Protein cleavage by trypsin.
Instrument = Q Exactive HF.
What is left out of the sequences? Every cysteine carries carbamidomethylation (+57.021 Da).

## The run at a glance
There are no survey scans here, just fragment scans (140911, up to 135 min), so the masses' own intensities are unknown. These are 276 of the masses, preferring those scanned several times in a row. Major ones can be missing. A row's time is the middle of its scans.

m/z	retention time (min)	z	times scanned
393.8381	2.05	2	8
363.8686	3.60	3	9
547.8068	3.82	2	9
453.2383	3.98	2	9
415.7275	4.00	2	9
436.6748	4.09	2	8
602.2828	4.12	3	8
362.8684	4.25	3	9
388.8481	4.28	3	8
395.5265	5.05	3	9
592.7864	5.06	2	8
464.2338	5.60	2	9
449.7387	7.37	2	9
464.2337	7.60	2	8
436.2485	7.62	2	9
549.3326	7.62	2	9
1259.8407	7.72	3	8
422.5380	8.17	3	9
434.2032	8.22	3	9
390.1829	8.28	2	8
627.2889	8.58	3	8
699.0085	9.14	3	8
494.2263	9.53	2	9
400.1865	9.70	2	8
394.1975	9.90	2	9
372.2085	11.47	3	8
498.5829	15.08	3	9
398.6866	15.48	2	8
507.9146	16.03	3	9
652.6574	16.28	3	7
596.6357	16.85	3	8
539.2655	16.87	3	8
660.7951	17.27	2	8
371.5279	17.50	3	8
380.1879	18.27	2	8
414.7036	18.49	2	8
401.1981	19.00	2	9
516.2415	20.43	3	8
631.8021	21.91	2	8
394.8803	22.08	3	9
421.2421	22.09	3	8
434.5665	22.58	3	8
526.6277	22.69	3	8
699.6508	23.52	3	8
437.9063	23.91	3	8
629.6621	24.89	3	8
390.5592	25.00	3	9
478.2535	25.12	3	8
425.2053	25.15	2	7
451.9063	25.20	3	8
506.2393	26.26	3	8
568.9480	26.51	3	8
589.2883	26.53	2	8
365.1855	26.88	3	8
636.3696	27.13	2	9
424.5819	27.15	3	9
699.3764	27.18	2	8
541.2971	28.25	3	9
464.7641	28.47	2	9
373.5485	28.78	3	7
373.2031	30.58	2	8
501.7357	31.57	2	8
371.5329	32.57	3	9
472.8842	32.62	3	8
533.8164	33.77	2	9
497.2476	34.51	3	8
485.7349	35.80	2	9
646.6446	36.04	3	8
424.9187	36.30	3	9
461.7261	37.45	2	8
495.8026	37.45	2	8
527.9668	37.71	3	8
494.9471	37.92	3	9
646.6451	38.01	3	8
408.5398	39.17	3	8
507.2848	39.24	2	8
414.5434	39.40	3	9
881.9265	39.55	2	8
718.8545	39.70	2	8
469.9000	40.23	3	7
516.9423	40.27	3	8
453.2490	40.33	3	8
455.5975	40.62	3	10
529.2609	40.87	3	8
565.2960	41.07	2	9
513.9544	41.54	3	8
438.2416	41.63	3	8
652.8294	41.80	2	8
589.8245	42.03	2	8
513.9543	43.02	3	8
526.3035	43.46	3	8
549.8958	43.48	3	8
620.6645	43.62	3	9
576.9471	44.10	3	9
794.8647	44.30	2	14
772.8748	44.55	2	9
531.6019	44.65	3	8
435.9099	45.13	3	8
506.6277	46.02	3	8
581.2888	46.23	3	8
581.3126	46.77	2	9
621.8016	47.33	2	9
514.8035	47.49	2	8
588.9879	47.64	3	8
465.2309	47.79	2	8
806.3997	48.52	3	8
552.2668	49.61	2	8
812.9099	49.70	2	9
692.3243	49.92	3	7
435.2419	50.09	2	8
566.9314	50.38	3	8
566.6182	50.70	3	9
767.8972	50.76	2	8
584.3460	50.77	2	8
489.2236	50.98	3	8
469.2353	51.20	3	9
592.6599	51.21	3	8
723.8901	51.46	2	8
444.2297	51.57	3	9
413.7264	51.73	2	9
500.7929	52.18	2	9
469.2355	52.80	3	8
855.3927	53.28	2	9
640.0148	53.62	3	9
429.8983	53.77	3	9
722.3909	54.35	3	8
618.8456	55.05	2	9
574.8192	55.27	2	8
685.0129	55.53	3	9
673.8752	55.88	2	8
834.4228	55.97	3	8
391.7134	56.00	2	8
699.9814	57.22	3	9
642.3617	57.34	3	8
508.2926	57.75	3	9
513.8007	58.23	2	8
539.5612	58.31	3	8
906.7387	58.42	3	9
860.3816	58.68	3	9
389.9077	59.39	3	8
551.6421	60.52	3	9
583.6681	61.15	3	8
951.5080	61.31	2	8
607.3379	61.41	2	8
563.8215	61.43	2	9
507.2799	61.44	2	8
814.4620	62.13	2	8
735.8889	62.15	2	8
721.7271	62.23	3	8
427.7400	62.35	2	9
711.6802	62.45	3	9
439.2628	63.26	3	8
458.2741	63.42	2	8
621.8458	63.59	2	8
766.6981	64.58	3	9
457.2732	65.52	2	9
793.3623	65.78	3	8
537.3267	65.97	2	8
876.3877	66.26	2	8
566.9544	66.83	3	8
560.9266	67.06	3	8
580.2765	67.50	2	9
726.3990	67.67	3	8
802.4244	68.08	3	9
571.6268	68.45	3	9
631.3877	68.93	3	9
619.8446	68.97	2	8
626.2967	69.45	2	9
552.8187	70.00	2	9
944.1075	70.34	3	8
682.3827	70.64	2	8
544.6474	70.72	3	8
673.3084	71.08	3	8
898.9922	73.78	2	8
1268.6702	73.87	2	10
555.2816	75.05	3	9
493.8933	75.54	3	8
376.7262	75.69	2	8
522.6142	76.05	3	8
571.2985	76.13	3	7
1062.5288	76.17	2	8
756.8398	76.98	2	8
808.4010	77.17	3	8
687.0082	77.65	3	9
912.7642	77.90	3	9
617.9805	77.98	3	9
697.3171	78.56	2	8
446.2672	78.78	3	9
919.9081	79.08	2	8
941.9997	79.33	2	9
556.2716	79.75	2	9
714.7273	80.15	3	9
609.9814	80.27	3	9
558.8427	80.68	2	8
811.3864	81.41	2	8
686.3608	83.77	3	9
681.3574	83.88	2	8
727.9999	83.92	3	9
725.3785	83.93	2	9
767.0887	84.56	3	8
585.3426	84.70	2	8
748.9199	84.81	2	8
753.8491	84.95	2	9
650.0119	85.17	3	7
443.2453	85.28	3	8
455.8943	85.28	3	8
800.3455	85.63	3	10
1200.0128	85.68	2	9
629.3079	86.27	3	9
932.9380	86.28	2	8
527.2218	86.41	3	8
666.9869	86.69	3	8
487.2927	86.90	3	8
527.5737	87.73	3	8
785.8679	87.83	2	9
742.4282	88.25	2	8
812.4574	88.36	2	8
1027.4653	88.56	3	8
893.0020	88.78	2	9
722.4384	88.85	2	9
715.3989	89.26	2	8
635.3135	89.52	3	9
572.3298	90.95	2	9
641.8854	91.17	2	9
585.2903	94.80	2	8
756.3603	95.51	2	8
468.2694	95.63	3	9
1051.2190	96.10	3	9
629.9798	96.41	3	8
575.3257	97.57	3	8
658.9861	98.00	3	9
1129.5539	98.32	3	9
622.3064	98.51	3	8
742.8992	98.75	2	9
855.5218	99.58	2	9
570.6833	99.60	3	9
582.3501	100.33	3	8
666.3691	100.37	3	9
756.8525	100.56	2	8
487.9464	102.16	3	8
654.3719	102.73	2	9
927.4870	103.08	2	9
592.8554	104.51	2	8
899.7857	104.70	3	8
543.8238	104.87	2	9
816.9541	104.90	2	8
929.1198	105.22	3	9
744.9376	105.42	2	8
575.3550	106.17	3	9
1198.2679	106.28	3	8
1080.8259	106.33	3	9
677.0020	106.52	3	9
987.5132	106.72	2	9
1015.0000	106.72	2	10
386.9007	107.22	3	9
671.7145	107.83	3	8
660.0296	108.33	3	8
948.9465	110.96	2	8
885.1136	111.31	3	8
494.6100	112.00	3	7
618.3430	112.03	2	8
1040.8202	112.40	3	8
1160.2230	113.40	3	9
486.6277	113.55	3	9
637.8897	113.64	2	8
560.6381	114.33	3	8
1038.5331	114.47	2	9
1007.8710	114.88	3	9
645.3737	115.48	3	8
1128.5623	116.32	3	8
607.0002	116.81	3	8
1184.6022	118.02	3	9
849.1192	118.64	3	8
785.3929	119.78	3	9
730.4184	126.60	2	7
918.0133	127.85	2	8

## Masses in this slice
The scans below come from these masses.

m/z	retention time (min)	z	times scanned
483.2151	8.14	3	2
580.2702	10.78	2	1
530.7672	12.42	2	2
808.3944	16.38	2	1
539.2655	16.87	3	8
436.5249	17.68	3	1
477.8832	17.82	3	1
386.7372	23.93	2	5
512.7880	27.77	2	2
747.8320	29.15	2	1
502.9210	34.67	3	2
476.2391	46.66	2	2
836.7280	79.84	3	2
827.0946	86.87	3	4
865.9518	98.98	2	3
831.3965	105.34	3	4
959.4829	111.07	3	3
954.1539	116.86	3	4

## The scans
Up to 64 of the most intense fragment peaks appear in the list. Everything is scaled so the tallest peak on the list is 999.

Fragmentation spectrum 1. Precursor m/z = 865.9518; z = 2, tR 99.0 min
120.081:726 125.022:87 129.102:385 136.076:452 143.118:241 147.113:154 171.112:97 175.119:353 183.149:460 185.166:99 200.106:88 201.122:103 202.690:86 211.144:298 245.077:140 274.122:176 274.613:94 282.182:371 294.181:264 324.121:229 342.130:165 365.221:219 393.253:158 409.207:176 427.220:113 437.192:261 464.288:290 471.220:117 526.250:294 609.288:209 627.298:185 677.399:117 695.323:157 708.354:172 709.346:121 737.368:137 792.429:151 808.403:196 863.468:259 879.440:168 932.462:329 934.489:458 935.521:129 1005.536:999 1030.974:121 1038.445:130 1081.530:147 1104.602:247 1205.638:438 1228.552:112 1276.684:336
Sequences that fit: unidentified

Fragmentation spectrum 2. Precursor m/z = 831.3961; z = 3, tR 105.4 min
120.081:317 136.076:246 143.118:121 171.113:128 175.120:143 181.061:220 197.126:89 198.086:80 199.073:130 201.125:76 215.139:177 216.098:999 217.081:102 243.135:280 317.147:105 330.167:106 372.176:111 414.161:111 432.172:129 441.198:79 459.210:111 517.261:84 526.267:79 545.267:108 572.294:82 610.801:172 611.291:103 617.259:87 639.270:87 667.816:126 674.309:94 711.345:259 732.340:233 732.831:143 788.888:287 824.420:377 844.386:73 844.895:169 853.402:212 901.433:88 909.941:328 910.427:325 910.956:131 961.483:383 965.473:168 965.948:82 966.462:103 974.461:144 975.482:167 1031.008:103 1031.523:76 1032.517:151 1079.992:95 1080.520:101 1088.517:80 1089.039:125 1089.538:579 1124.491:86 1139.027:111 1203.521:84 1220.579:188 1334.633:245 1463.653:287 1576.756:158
Sequences that fit: unassigned

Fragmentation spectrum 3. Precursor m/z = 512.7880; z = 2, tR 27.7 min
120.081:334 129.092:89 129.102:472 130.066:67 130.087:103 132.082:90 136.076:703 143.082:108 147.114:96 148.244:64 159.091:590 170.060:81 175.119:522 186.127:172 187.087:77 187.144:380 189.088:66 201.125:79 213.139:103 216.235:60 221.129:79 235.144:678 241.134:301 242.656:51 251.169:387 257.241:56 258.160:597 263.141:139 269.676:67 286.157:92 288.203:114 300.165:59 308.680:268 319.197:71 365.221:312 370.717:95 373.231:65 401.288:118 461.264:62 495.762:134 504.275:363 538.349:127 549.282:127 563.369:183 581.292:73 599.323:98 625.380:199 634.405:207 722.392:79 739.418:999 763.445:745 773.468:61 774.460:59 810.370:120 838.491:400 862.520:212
Sequences that fit: {"WVNSHLIR": 0.99}
Fragment annotation:
- 175.119: y1+
- 288.203: y2+
- 401.288: y3+
- 538.349: y4+
- 269.676: y4++
- 625.380: y5+
- 739.418: y6+
- 838.491: y7+
- 286.157: b2+
- 722.392: y6-NH3+
- 258.160: a2+
- 504.275: precursor-NH3++
- 159.091: immonium W

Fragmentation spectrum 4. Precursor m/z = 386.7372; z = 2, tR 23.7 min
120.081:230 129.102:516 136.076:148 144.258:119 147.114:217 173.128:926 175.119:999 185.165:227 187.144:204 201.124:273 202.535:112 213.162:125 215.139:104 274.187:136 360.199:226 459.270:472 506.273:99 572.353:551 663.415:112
Sequences that fit: no reliable match

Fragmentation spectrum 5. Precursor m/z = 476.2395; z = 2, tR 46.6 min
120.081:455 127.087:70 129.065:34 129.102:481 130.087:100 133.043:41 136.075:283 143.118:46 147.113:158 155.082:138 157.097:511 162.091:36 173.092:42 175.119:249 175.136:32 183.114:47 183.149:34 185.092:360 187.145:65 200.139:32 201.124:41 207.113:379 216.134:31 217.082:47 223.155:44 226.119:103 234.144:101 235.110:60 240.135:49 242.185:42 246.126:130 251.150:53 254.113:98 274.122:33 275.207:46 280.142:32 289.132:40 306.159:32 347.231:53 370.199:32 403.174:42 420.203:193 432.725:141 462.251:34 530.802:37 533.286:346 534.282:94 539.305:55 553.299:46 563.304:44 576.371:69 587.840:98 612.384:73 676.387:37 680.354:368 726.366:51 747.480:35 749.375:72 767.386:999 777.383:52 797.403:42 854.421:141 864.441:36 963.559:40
Sequences that fit: {"SPSFINMR": 0.99}
Fragment annotation:
- 175.119: y1+
- 306.159: y2+
- 420.203: y3+
- 533.286: y4+
- 680.354: y5+
- 767.386: y6+
- 864.441: y7+
- 432.725: y7++
- 185.092: b2+
- 289.132: y2-NH3+
- 403.174: y3-NH3+
- 749.375: y6-H2O+
- 254.113: b3-H2O+
- 157.097: a2+
- 207.113: internal SF-CO
- 235.110: internal SF
- 120.081: immonium F

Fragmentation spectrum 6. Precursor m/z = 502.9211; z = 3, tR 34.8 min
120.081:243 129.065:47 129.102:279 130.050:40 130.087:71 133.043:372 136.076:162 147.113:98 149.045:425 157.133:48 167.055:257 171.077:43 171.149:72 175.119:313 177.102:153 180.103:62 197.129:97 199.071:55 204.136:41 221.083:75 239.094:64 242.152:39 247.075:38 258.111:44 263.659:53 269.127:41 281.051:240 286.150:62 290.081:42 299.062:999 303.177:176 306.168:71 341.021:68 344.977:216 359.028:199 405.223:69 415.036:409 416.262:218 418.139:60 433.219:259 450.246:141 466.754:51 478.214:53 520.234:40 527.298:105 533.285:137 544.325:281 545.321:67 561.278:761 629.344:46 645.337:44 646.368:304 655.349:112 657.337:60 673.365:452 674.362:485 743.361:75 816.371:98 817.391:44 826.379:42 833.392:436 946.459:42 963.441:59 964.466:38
Sequences that fit: {"RFEQICEQIQR": 0.99}
Fragment annotation:
- 175.119: y1+
- 303.177: y2+
- 416.262: y3+
- 544.325: y4+
- 673.365: y5+
- 833.392: y6+
- 433.219: b3+
- 561.278: b4+
- 674.362: b5+
- 963.441: b7+
- 286.150: y2-NH3+
- 527.298: y4-NH3+
- 655.349: y5-H2O+
- 657.337: b5-NH3+
- 405.223: a3+
- 533.285: a4+
- 646.368: a5+
- 242.152: internal QI
- 258.111: internal EQ
- 290.081: internal CE
- 418.139: internal CEQ
- 120.081: immonium F
- 133.043: immonium C(cam)

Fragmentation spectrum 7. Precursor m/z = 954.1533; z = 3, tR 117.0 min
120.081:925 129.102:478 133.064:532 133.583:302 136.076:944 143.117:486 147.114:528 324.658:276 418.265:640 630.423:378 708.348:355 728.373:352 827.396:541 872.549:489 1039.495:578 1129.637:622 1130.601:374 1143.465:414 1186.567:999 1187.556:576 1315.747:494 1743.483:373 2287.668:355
Sequences that fit: {"YAAIHAEAPDFVEMSVEQEILVTGIK": 0.90}
Fragment annotation:
- 147.114: y1+
- 418.265: y4+
- 630.423: y6+
- 872.549: y8+
- 1129.637: y10+
- 1315.747: y12+
- 827.396: b8+
- 1039.495: b10+
- 1186.567: b11+
- 129.102: y1-H2O+
- 120.081: immonium F
- 136.076: immonium Y

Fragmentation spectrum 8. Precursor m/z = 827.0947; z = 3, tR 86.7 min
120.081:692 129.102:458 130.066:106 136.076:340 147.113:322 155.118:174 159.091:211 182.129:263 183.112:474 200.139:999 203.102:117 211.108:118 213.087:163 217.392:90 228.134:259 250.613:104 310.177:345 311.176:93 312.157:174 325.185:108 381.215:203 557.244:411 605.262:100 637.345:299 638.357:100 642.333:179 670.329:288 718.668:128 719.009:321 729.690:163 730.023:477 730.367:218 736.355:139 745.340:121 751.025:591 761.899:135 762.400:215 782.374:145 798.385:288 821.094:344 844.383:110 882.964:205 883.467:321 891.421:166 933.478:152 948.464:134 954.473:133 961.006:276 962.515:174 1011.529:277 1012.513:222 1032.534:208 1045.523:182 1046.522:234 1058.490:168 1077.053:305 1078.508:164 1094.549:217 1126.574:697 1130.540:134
Sequences that fit: {"QVTETGVELSNEERNLLSVAYK": 0.90}
Fragment annotation:
- 147.113: y1+
- 310.177: y2+
- 381.215: y3+
- 761.899: y13++
- 882.964: y15++
- 961.006: y17++
- 1011.529: y18++
- 1126.574: y20++
- 228.134: b2+
- 129.102: y1-H2O+
- 211.108: b2-NH3+
- 311.176: b3-H2O+
- 312.157: b3-NH3+
- 948.464: b17-NH3++
- 1077.053: b20-NH3++
- 200.139: a2+
- 821.094: precursor-H2O+++
- 136.076: immonium Y
- 762.400: y13++ isotope
- 883.467: y15++ isotope

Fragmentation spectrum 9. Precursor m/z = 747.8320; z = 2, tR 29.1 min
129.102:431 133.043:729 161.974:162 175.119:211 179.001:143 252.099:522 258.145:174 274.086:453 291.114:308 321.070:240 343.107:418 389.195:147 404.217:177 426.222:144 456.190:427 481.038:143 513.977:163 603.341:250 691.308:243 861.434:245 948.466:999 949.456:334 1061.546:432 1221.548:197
Sequences that fit: {"[+42.0106]-ACCLSEEAKEQK": 0.99}
Fragment annotation:
- 404.217: y3+
- 603.341: y5+
- 861.434: y7+
- 948.466: y8+
- 1061.546: y9+
- 691.308: y11++
- 274.086: b2+
- 129.102: y1-H2O+
- 258.145: y2-NH3+
- 133.043: immonium C(cam)

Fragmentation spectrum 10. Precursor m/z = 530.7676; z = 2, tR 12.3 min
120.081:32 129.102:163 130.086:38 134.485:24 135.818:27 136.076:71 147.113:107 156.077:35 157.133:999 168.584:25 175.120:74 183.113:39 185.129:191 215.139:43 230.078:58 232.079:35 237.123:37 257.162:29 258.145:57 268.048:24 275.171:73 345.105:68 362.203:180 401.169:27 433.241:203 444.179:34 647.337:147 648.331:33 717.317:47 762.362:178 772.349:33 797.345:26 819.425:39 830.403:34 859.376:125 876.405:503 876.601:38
Sequences that fit: {"ALNDDVASQK": 0.99}
Fragment annotation:
- 147.113: y1+
- 275.171: y2+
- 362.203: y3+
- 433.241: y4+
- 647.337: y6+
- 762.362: y7+
- 876.405: y8+
- 185.129: b2+
- 129.102: y1-H2O+
- 130.086: y1-NH3+
- 257.162: y2-H2O+
- 258.145: y2-NH3+
- 859.376: y8-NH3+
- 157.133: a2+
- 230.078: internal ND
- 345.105: internal NDD
- 401.169: internal DDVA

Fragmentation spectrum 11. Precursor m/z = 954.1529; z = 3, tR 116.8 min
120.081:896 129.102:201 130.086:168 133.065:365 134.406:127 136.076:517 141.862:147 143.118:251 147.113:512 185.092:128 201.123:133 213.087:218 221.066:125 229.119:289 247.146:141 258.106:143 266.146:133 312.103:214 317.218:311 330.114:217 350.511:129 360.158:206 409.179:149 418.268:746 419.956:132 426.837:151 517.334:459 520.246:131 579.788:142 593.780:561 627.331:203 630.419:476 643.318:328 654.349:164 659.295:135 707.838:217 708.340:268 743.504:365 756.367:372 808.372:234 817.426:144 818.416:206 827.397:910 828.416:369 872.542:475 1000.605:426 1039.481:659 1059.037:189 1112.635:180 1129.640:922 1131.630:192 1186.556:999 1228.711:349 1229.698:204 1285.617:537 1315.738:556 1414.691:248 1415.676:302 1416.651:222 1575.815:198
The same precursor as scan 7 and at about the same time. Shared peaks include scan 7's b10+, b11+, y1+, y4+, y6+, y8+, y10+ and y12+.
Sequences that fit: {"YAAIHAEAPDFVEMSVEQEILVTGIK": 0.99}
Fragment annotation:
- 147.113: y1+
- 317.218: y3+
- 418.268: y4+
- 517.334: y5+
- 630.419: y6+
- 743.504: y7+
- 872.542: y8+
- 1000.605: y9+
- 1129.640: y10+
- 1228.711: y11+
- 1315.738: y12+
- 1575.815: y14+
- 627.331: b6+
- 756.367: b7+
- 827.397: b8+
- 1039.481: b10+
- 520.246: b10++
- 1186.556: b11+
- 593.780: b11++
- 1285.617: b12+
- 643.318: b12++
- 1414.691: b13+
- 707.838: b13++
- 129.102: y1-H2O+
- 130.086: y1-NH3+
- 201.123: y4-NH3++
- 1112.635: y10-NH3+
- 185.092: internal PD-CO
- 213.087: internal PD
- 229.119: internal VE
- 247.146: internal FV
- 258.106: internal EQ
- 360.158: internal PDF
- 120.081: immonium F
- 136.076: immonium Y
- 708.340: b13++ isotope

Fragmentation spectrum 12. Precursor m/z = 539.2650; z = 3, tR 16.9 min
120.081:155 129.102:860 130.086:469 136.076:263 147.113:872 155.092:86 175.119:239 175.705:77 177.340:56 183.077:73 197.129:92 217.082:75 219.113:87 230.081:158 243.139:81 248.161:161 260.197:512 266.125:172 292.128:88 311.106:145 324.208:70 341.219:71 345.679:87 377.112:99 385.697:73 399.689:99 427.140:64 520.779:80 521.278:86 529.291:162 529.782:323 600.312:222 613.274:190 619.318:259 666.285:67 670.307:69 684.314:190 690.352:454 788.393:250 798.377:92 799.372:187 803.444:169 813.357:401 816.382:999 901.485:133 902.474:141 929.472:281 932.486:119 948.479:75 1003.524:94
Sequences that fit: {"HQAFEAEIASNKDR": 0.99}
Fragment annotation:
- 175.119: y1+
- 619.318: y5+
- 690.352: y6+
- 345.679: y6++
- 803.444: y7+
- 932.486: y8+
- 1003.524: y9+
- 266.125: b2+
- 613.274: b5+
- 684.314: b6+
- 813.357: b7+
- 120.081: immonium F

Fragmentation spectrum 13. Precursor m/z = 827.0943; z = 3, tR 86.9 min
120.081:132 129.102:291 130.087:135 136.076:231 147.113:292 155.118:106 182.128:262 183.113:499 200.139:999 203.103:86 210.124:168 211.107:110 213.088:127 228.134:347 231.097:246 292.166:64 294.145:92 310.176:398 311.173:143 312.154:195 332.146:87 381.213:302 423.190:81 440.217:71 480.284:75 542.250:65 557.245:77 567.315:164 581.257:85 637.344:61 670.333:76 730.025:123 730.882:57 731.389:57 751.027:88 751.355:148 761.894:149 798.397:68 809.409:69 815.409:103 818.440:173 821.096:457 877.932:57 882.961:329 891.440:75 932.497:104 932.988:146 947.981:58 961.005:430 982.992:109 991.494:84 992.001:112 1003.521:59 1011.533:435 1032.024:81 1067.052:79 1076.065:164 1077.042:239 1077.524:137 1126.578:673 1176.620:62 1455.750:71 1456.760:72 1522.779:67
The same precursor as scan 8 and at about the same time. Shared peaks include scan 8's y1+, y2+, y3+, y13++, y15++, y17++, y18++ and y20++.
Sequences that fit: {"QVTETGVELSNEERNLLSVAYK": 0.99}
Fragment annotation:
- 147.113: y1+
- 310.176: y2+
- 381.213: y3+
- 480.284: y4+
- 567.315: y5+
- 1522.779: y13+
- 761.894: y13++
- 818.440: y14++
- 882.961: y15++
- 932.497: y16++
- 961.005: y17++
- 1011.533: y18++
- 1076.065: y19++
- 1126.578: y20++
- 228.134: b2+
- 129.102: y1-H2O+
- 130.087: y1-NH3+
- 292.166: y2-H2O+
- 1067.052: y19-H2O++
- 210.124: b2-H2O+
- 211.107: b2-NH3+
- 311.173: b3-H2O+
- 312.154: b3-NH3+
- 440.217: b4-H2O+
- 542.250: b5-NH3+
- 891.440: b16-H2O++
- 947.981: b17-H2O++
- 991.494: b18-H2O++
- 992.001: b18-NH3++
- 1077.042: b20-NH3++
- 200.139: a2+
- 821.096: precursor-H2O+++
- 203.103: internal TE-CO
- 213.088: internal TE-H2O
- 231.097: internal TE
- 332.146: internal TET
- 136.076: immonium Y

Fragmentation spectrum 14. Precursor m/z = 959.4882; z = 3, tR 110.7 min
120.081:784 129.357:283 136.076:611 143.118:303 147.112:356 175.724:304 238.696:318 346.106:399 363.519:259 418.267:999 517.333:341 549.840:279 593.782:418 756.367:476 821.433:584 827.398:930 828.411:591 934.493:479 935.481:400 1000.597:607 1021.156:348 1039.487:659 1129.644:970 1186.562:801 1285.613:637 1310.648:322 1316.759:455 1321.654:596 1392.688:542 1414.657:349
Relative to scan 7, this peptide measures about 16.00 Da heavier. Recurring here: that scan's b8+, b10+, b11+, y1+, y4+ and y10+.
Sequences that fit: {"YAAIHAEAPDFVEM[+15.9949]SVEQEILVTGIK": 0.90}
Fragment annotation:
- 147.112: y1+
- 418.267: y4+
- 517.333: y5+
- 1000.597: y9+
- 1129.644: y10+
- 1321.654: y24++
- 756.367: b7+
- 827.398: b8+
- 1039.487: b10+
- 1186.562: b11+
- 593.782: b11++
- 1285.613: b12+
- 1414.657: b13+
- 120.081: immonium F
- 136.076: immonium Y

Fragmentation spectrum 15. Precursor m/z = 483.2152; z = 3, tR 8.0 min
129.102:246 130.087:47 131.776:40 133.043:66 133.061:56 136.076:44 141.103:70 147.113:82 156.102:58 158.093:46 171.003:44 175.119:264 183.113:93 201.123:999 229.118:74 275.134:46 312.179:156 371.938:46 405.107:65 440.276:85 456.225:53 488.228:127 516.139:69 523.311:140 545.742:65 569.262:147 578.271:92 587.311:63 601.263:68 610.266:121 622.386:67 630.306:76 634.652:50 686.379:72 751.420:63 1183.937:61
Sequences that fit: {"DIEDCEVM[+15.9949]KHR": 0.99}
Fragment annotation:
- 175.119: y1+
- 312.179: y2+
- 440.276: y3+
- 587.311: y4+
- 686.379: y5+
- 488.228: y7++
- 545.742: y8++
- 610.266: y9++
- 229.118: b2+
- 158.093: y1-NH3+
- 523.311: y4-CH4SO+
- 751.420: y6-CH4SO+
- 601.263: y9-H2O++
- 201.123: a2+
- 405.107: internal EDC
- 133.043: immonium C(cam)

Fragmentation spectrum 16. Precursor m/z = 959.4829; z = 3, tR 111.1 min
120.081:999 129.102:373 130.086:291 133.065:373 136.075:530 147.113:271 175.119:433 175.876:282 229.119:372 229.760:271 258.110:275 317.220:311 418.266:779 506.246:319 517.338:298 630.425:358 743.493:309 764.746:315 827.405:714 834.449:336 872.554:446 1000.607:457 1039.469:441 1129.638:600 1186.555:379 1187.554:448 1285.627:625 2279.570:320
The same precursor as scan 14 and at about the same time. Shared peaks include scan 14's b10+, b11+, b12+, y1+, y4+, y5+, y9+ and y10+.
Sequences that fit: {"YAAIHAEAPDFVEM[+15.9949]SVEQEILVTGIK": 0.99}
Fragment annotation:
- 147.113: y1+
- 317.220: y3+
- 418.266: y4+
- 517.338: y5+
- 630.425: y6+
- 743.493: y7+
- 872.554: y8+
- 1000.607: y9+
- 1129.638: y10+
- 827.405: b8+
- 1039.469: b10+
- 1186.555: b11+
- 1285.627: b12+
- 129.102: y1-H2O+
- 130.086: y1-NH3+
- 229.119: internal VE
- 258.110: internal EQ
- 120.081: immonium F
- 136.075: immonium Y
- 1187.554: b11+ isotope

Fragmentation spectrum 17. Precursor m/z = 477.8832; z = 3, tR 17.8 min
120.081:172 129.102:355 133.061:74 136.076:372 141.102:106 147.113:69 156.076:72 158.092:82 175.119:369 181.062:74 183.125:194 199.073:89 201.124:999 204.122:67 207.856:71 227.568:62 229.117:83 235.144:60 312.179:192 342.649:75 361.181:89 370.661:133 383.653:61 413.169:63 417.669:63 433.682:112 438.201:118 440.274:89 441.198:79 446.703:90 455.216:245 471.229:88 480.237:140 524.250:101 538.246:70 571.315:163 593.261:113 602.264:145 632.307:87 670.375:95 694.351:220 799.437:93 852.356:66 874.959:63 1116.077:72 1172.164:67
Against scan 15, the neutral mass is about 16.00 Da lighter. Shared peaks include that scan's b2+, y1+, y2+ and y3+. Moved by the same mass, divided by the ion's charge: scan 15's y4+ to 571.315, y5+ to 670.375, y7++ to 480.237, y9++ to 602.264.
Sequences that fit: {"DIEDCEVMKHR": 0.99}
Fragment annotation:
- 175.119: y1+
- 312.179: y2+
- 440.274: y3+
- 571.315: y4+
- 670.375: y5+
- 799.437: y6+
- 480.237: y7++
- 602.264: y9++
- 229.117: b2+
- 158.092: y1-NH3+
- 471.229: y7-H2O++
- 593.261: y9-H2O++
- 201.124: a2+

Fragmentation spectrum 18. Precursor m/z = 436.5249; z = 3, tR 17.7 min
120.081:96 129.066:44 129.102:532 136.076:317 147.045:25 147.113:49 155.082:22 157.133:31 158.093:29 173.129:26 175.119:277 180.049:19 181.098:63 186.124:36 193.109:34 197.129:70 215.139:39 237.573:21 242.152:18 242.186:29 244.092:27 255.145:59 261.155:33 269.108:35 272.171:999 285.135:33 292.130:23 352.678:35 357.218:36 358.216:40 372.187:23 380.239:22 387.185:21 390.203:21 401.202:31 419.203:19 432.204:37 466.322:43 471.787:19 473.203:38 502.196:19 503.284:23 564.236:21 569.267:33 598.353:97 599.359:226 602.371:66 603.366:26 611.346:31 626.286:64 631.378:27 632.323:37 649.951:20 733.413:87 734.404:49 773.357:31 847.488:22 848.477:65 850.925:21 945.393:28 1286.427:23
Sequences that fit: {"YQAGDFGHCPR": 0.99}
Fragment annotation:
- 175.119: y1+
- 272.171: y2+
- 432.204: y3+
- 569.267: y4+
- 285.135: y4++
- 626.286: y5+
- 773.357: y6+
- 387.185: y6++
- 945.393: y8+
- 473.203: y8++
- 292.130: b2+
- 158.093: y1-NH3+
- 255.145: y2-NH3+
- 564.236: y10-NH3++
- 129.066: internal AG
- 244.092: internal AGD
- 120.081: immonium F
- 136.076: immonium Y

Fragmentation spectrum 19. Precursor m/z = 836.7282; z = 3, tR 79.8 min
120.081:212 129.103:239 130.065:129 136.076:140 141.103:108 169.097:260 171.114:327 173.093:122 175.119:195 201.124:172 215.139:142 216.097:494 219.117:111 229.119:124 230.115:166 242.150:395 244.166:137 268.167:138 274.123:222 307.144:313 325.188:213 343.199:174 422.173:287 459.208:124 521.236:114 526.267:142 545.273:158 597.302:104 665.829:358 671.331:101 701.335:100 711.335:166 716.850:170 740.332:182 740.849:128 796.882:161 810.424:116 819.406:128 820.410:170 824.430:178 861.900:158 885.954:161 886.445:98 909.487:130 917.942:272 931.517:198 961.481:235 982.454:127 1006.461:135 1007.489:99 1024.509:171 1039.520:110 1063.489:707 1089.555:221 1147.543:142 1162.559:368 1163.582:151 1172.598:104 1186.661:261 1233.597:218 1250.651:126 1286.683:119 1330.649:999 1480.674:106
Sequences that fit: {"SQTDLELEVE[+14.0157]NM[+15.9949]GAHLNAYTSR": 0.40, "SQTDLELE[+14.0157]VENM[+15.9949]GAHLNAYTSR": 0.35}
The fragments leave the site open.
Fragment annotation for the first candidate:
- 175.119: y1+
- 526.267: y4+
- 597.302: y5+
- 711.335: y6+
- 824.430: y7+
- 961.481: y8+
- 1089.555: y10+
- 545.273: y10++
- 796.882: y14++
- 917.942: y16++
- 982.454: y17++
- 216.097: b2+
- 459.208: internal TDLE
- 136.076: immonium Y

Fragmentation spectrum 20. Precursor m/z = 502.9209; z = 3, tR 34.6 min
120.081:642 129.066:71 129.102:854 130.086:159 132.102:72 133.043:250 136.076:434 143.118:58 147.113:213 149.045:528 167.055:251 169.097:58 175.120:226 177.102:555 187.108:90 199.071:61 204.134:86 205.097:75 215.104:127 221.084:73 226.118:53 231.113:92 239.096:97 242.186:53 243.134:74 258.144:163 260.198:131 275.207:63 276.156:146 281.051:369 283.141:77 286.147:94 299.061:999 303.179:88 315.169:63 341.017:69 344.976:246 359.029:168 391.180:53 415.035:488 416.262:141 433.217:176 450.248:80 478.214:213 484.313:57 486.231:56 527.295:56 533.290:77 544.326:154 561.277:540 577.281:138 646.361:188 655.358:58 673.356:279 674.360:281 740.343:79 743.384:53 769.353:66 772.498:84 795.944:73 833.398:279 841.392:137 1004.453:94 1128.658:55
The same precursor as scan 6 and at about the same time. Recurring here: scan 6's b4+, b5+, y1+, y2+, y3+, y4+, y5+ and y6+.
Sequences that fit: {"RFEQICEQIQR": 0.99}
Fragment annotation:
- 175.120: y1+
- 303.179: y2+
- 416.262: y3+
- 544.326: y4+
- 673.356: y5+
- 833.398: y6+
- 433.217: b3+
- 561.277: b4+
- 674.360: b5+
- 286.147: y2-NH3+
- 527.295: y4-NH3+
- 655.358: y5-H2O+
- 120.081: immonium F
- 133.043: immonium C(cam)

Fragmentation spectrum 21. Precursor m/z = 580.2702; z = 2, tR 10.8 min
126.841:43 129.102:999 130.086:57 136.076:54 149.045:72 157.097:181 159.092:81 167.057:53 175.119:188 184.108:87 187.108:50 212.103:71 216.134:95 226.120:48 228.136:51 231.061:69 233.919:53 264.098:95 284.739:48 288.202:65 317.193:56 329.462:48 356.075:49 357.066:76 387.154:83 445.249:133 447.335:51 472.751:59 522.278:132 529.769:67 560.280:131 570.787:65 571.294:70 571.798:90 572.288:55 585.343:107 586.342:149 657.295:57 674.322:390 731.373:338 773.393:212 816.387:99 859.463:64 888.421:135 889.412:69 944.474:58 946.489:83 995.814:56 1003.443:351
Sequences that fit: {"GVDDVNDQAAR": 0.99}
Fragment annotation:
- 175.119: y1+
- 317.193: y3+
- 445.249: y4+
- 560.280: y5+
- 674.322: y6+
- 773.393: y7+
- 888.421: y8+
- 1003.443: y9+
- 157.097: b2+
- 387.154: b4+
- 657.295: y6-NH3+
- 129.102: a2+
- 231.061: internal DD

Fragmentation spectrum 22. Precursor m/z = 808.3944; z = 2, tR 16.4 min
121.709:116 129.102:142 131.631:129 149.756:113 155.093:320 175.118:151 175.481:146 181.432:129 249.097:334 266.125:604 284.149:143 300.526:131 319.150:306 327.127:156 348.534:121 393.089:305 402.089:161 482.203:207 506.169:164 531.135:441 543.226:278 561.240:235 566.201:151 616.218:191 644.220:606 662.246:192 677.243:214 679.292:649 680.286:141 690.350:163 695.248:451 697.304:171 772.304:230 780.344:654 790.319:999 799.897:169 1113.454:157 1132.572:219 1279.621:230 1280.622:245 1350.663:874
Same neutral mass as scan 12, in a different charge state. Shared peaks include scan 12's b2+, y1+ and y6+.
Sequences that fit: {"HQAFEAEIASNKDR": 0.90}
Fragment annotation:
- 175.118: y1+
- 690.350: y6+
- 1279.621: y11+
- 1350.663: y12+
- 266.125: b2+
- 249.097: b2-NH3+
- 319.150: b3-H2O+
- 1280.622: y11+ isotope

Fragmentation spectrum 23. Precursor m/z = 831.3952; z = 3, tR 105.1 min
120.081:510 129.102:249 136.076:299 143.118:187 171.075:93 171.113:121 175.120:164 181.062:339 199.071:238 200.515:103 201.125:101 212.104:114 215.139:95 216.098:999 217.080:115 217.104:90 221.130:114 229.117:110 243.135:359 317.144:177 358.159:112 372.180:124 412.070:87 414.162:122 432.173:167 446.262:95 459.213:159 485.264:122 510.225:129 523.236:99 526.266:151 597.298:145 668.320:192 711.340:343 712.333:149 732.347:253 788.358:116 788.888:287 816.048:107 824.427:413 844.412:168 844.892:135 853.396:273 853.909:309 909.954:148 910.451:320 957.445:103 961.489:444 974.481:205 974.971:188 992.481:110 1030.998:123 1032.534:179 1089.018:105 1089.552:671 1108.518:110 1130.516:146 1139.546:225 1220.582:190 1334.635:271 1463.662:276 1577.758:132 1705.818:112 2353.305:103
Sequences that fit: {"SQTDLELE[+14.0157]VENMGAHLNAYTSR": 0.55, "SQTDLELEVE[+14.0157]NMGAHLNAYTSR": 0.20}
The fragments leave the site open.
Fragment annotation for the first candidate:
- 175.120: y1+
- 526.266: y4+
- 597.298: y5+
- 711.340: y6+
- 824.427: y7+
- 961.489: y8+
- 1032.534: y9+
- 1089.552: y10+
- 1220.582: y11+
- 1334.635: y12+
- 1463.662: y13+
- 732.347: y13++
- 1705.818: y15+
- 853.396: y15++
- 909.954: y16++
- 974.481: y17++
- 1030.998: y18++
- 216.098: b2+
- 317.144: b3+
- 432.173: b4+
- 844.412: y15-H2O++
- 844.892: y15-NH3++
- 1130.516: y20-NH3++
- 199.071: b2-NH3+
- 414.162: b4-H2O+
- 974.971: b18-H2O++
- 201.125: internal DL-CO
- 215.139: internal LE-CO
- 229.117: internal DL
- 243.135: internal LE
- 358.159: internal DLE
- 372.180: internal E[+14.0157]VE
- 459.213: internal TDLE
- 485.264: internal ELE[+14.0157]V
- 136.076: immonium Y
- 217.104: b2+ isotope
- 910.451: y16++ isotope

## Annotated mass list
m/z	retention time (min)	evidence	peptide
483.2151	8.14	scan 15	DIEDCEVM[+15.9949]KHR
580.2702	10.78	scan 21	GVDDVNDQAAR
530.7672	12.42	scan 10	ALNDDVASQK
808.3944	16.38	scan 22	HQAFEAEIASNKDR
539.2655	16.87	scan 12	HQAFEAEIASNKDR
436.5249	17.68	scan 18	YQAGDFGHCPR
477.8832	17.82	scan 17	DIEDCEVMKHR
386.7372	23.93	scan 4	not assigned
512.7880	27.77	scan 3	WVNSHLIR
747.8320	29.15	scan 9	[+42.0106]-ACCLSEEAKEQK
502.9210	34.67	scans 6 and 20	RFEQICEQIQR
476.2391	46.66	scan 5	SPSFINMR
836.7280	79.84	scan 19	SQTDLELEVE[+14.0157]NM[+15.9949]GAHLNAYTSR (only a guess)
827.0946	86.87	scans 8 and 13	QVTETGVELSNEERNLLSVAYK
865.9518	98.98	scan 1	not assigned
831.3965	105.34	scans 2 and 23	SQTDLELE[+14.0157]VENMGAHLNAYTSR (uncertain)
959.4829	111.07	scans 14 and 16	YAAIHAEAPDFVEM[+15.9949]SVEQEILVTGIK
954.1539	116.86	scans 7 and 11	YAAIHAEAPDFVEMSVEQEILVTGIK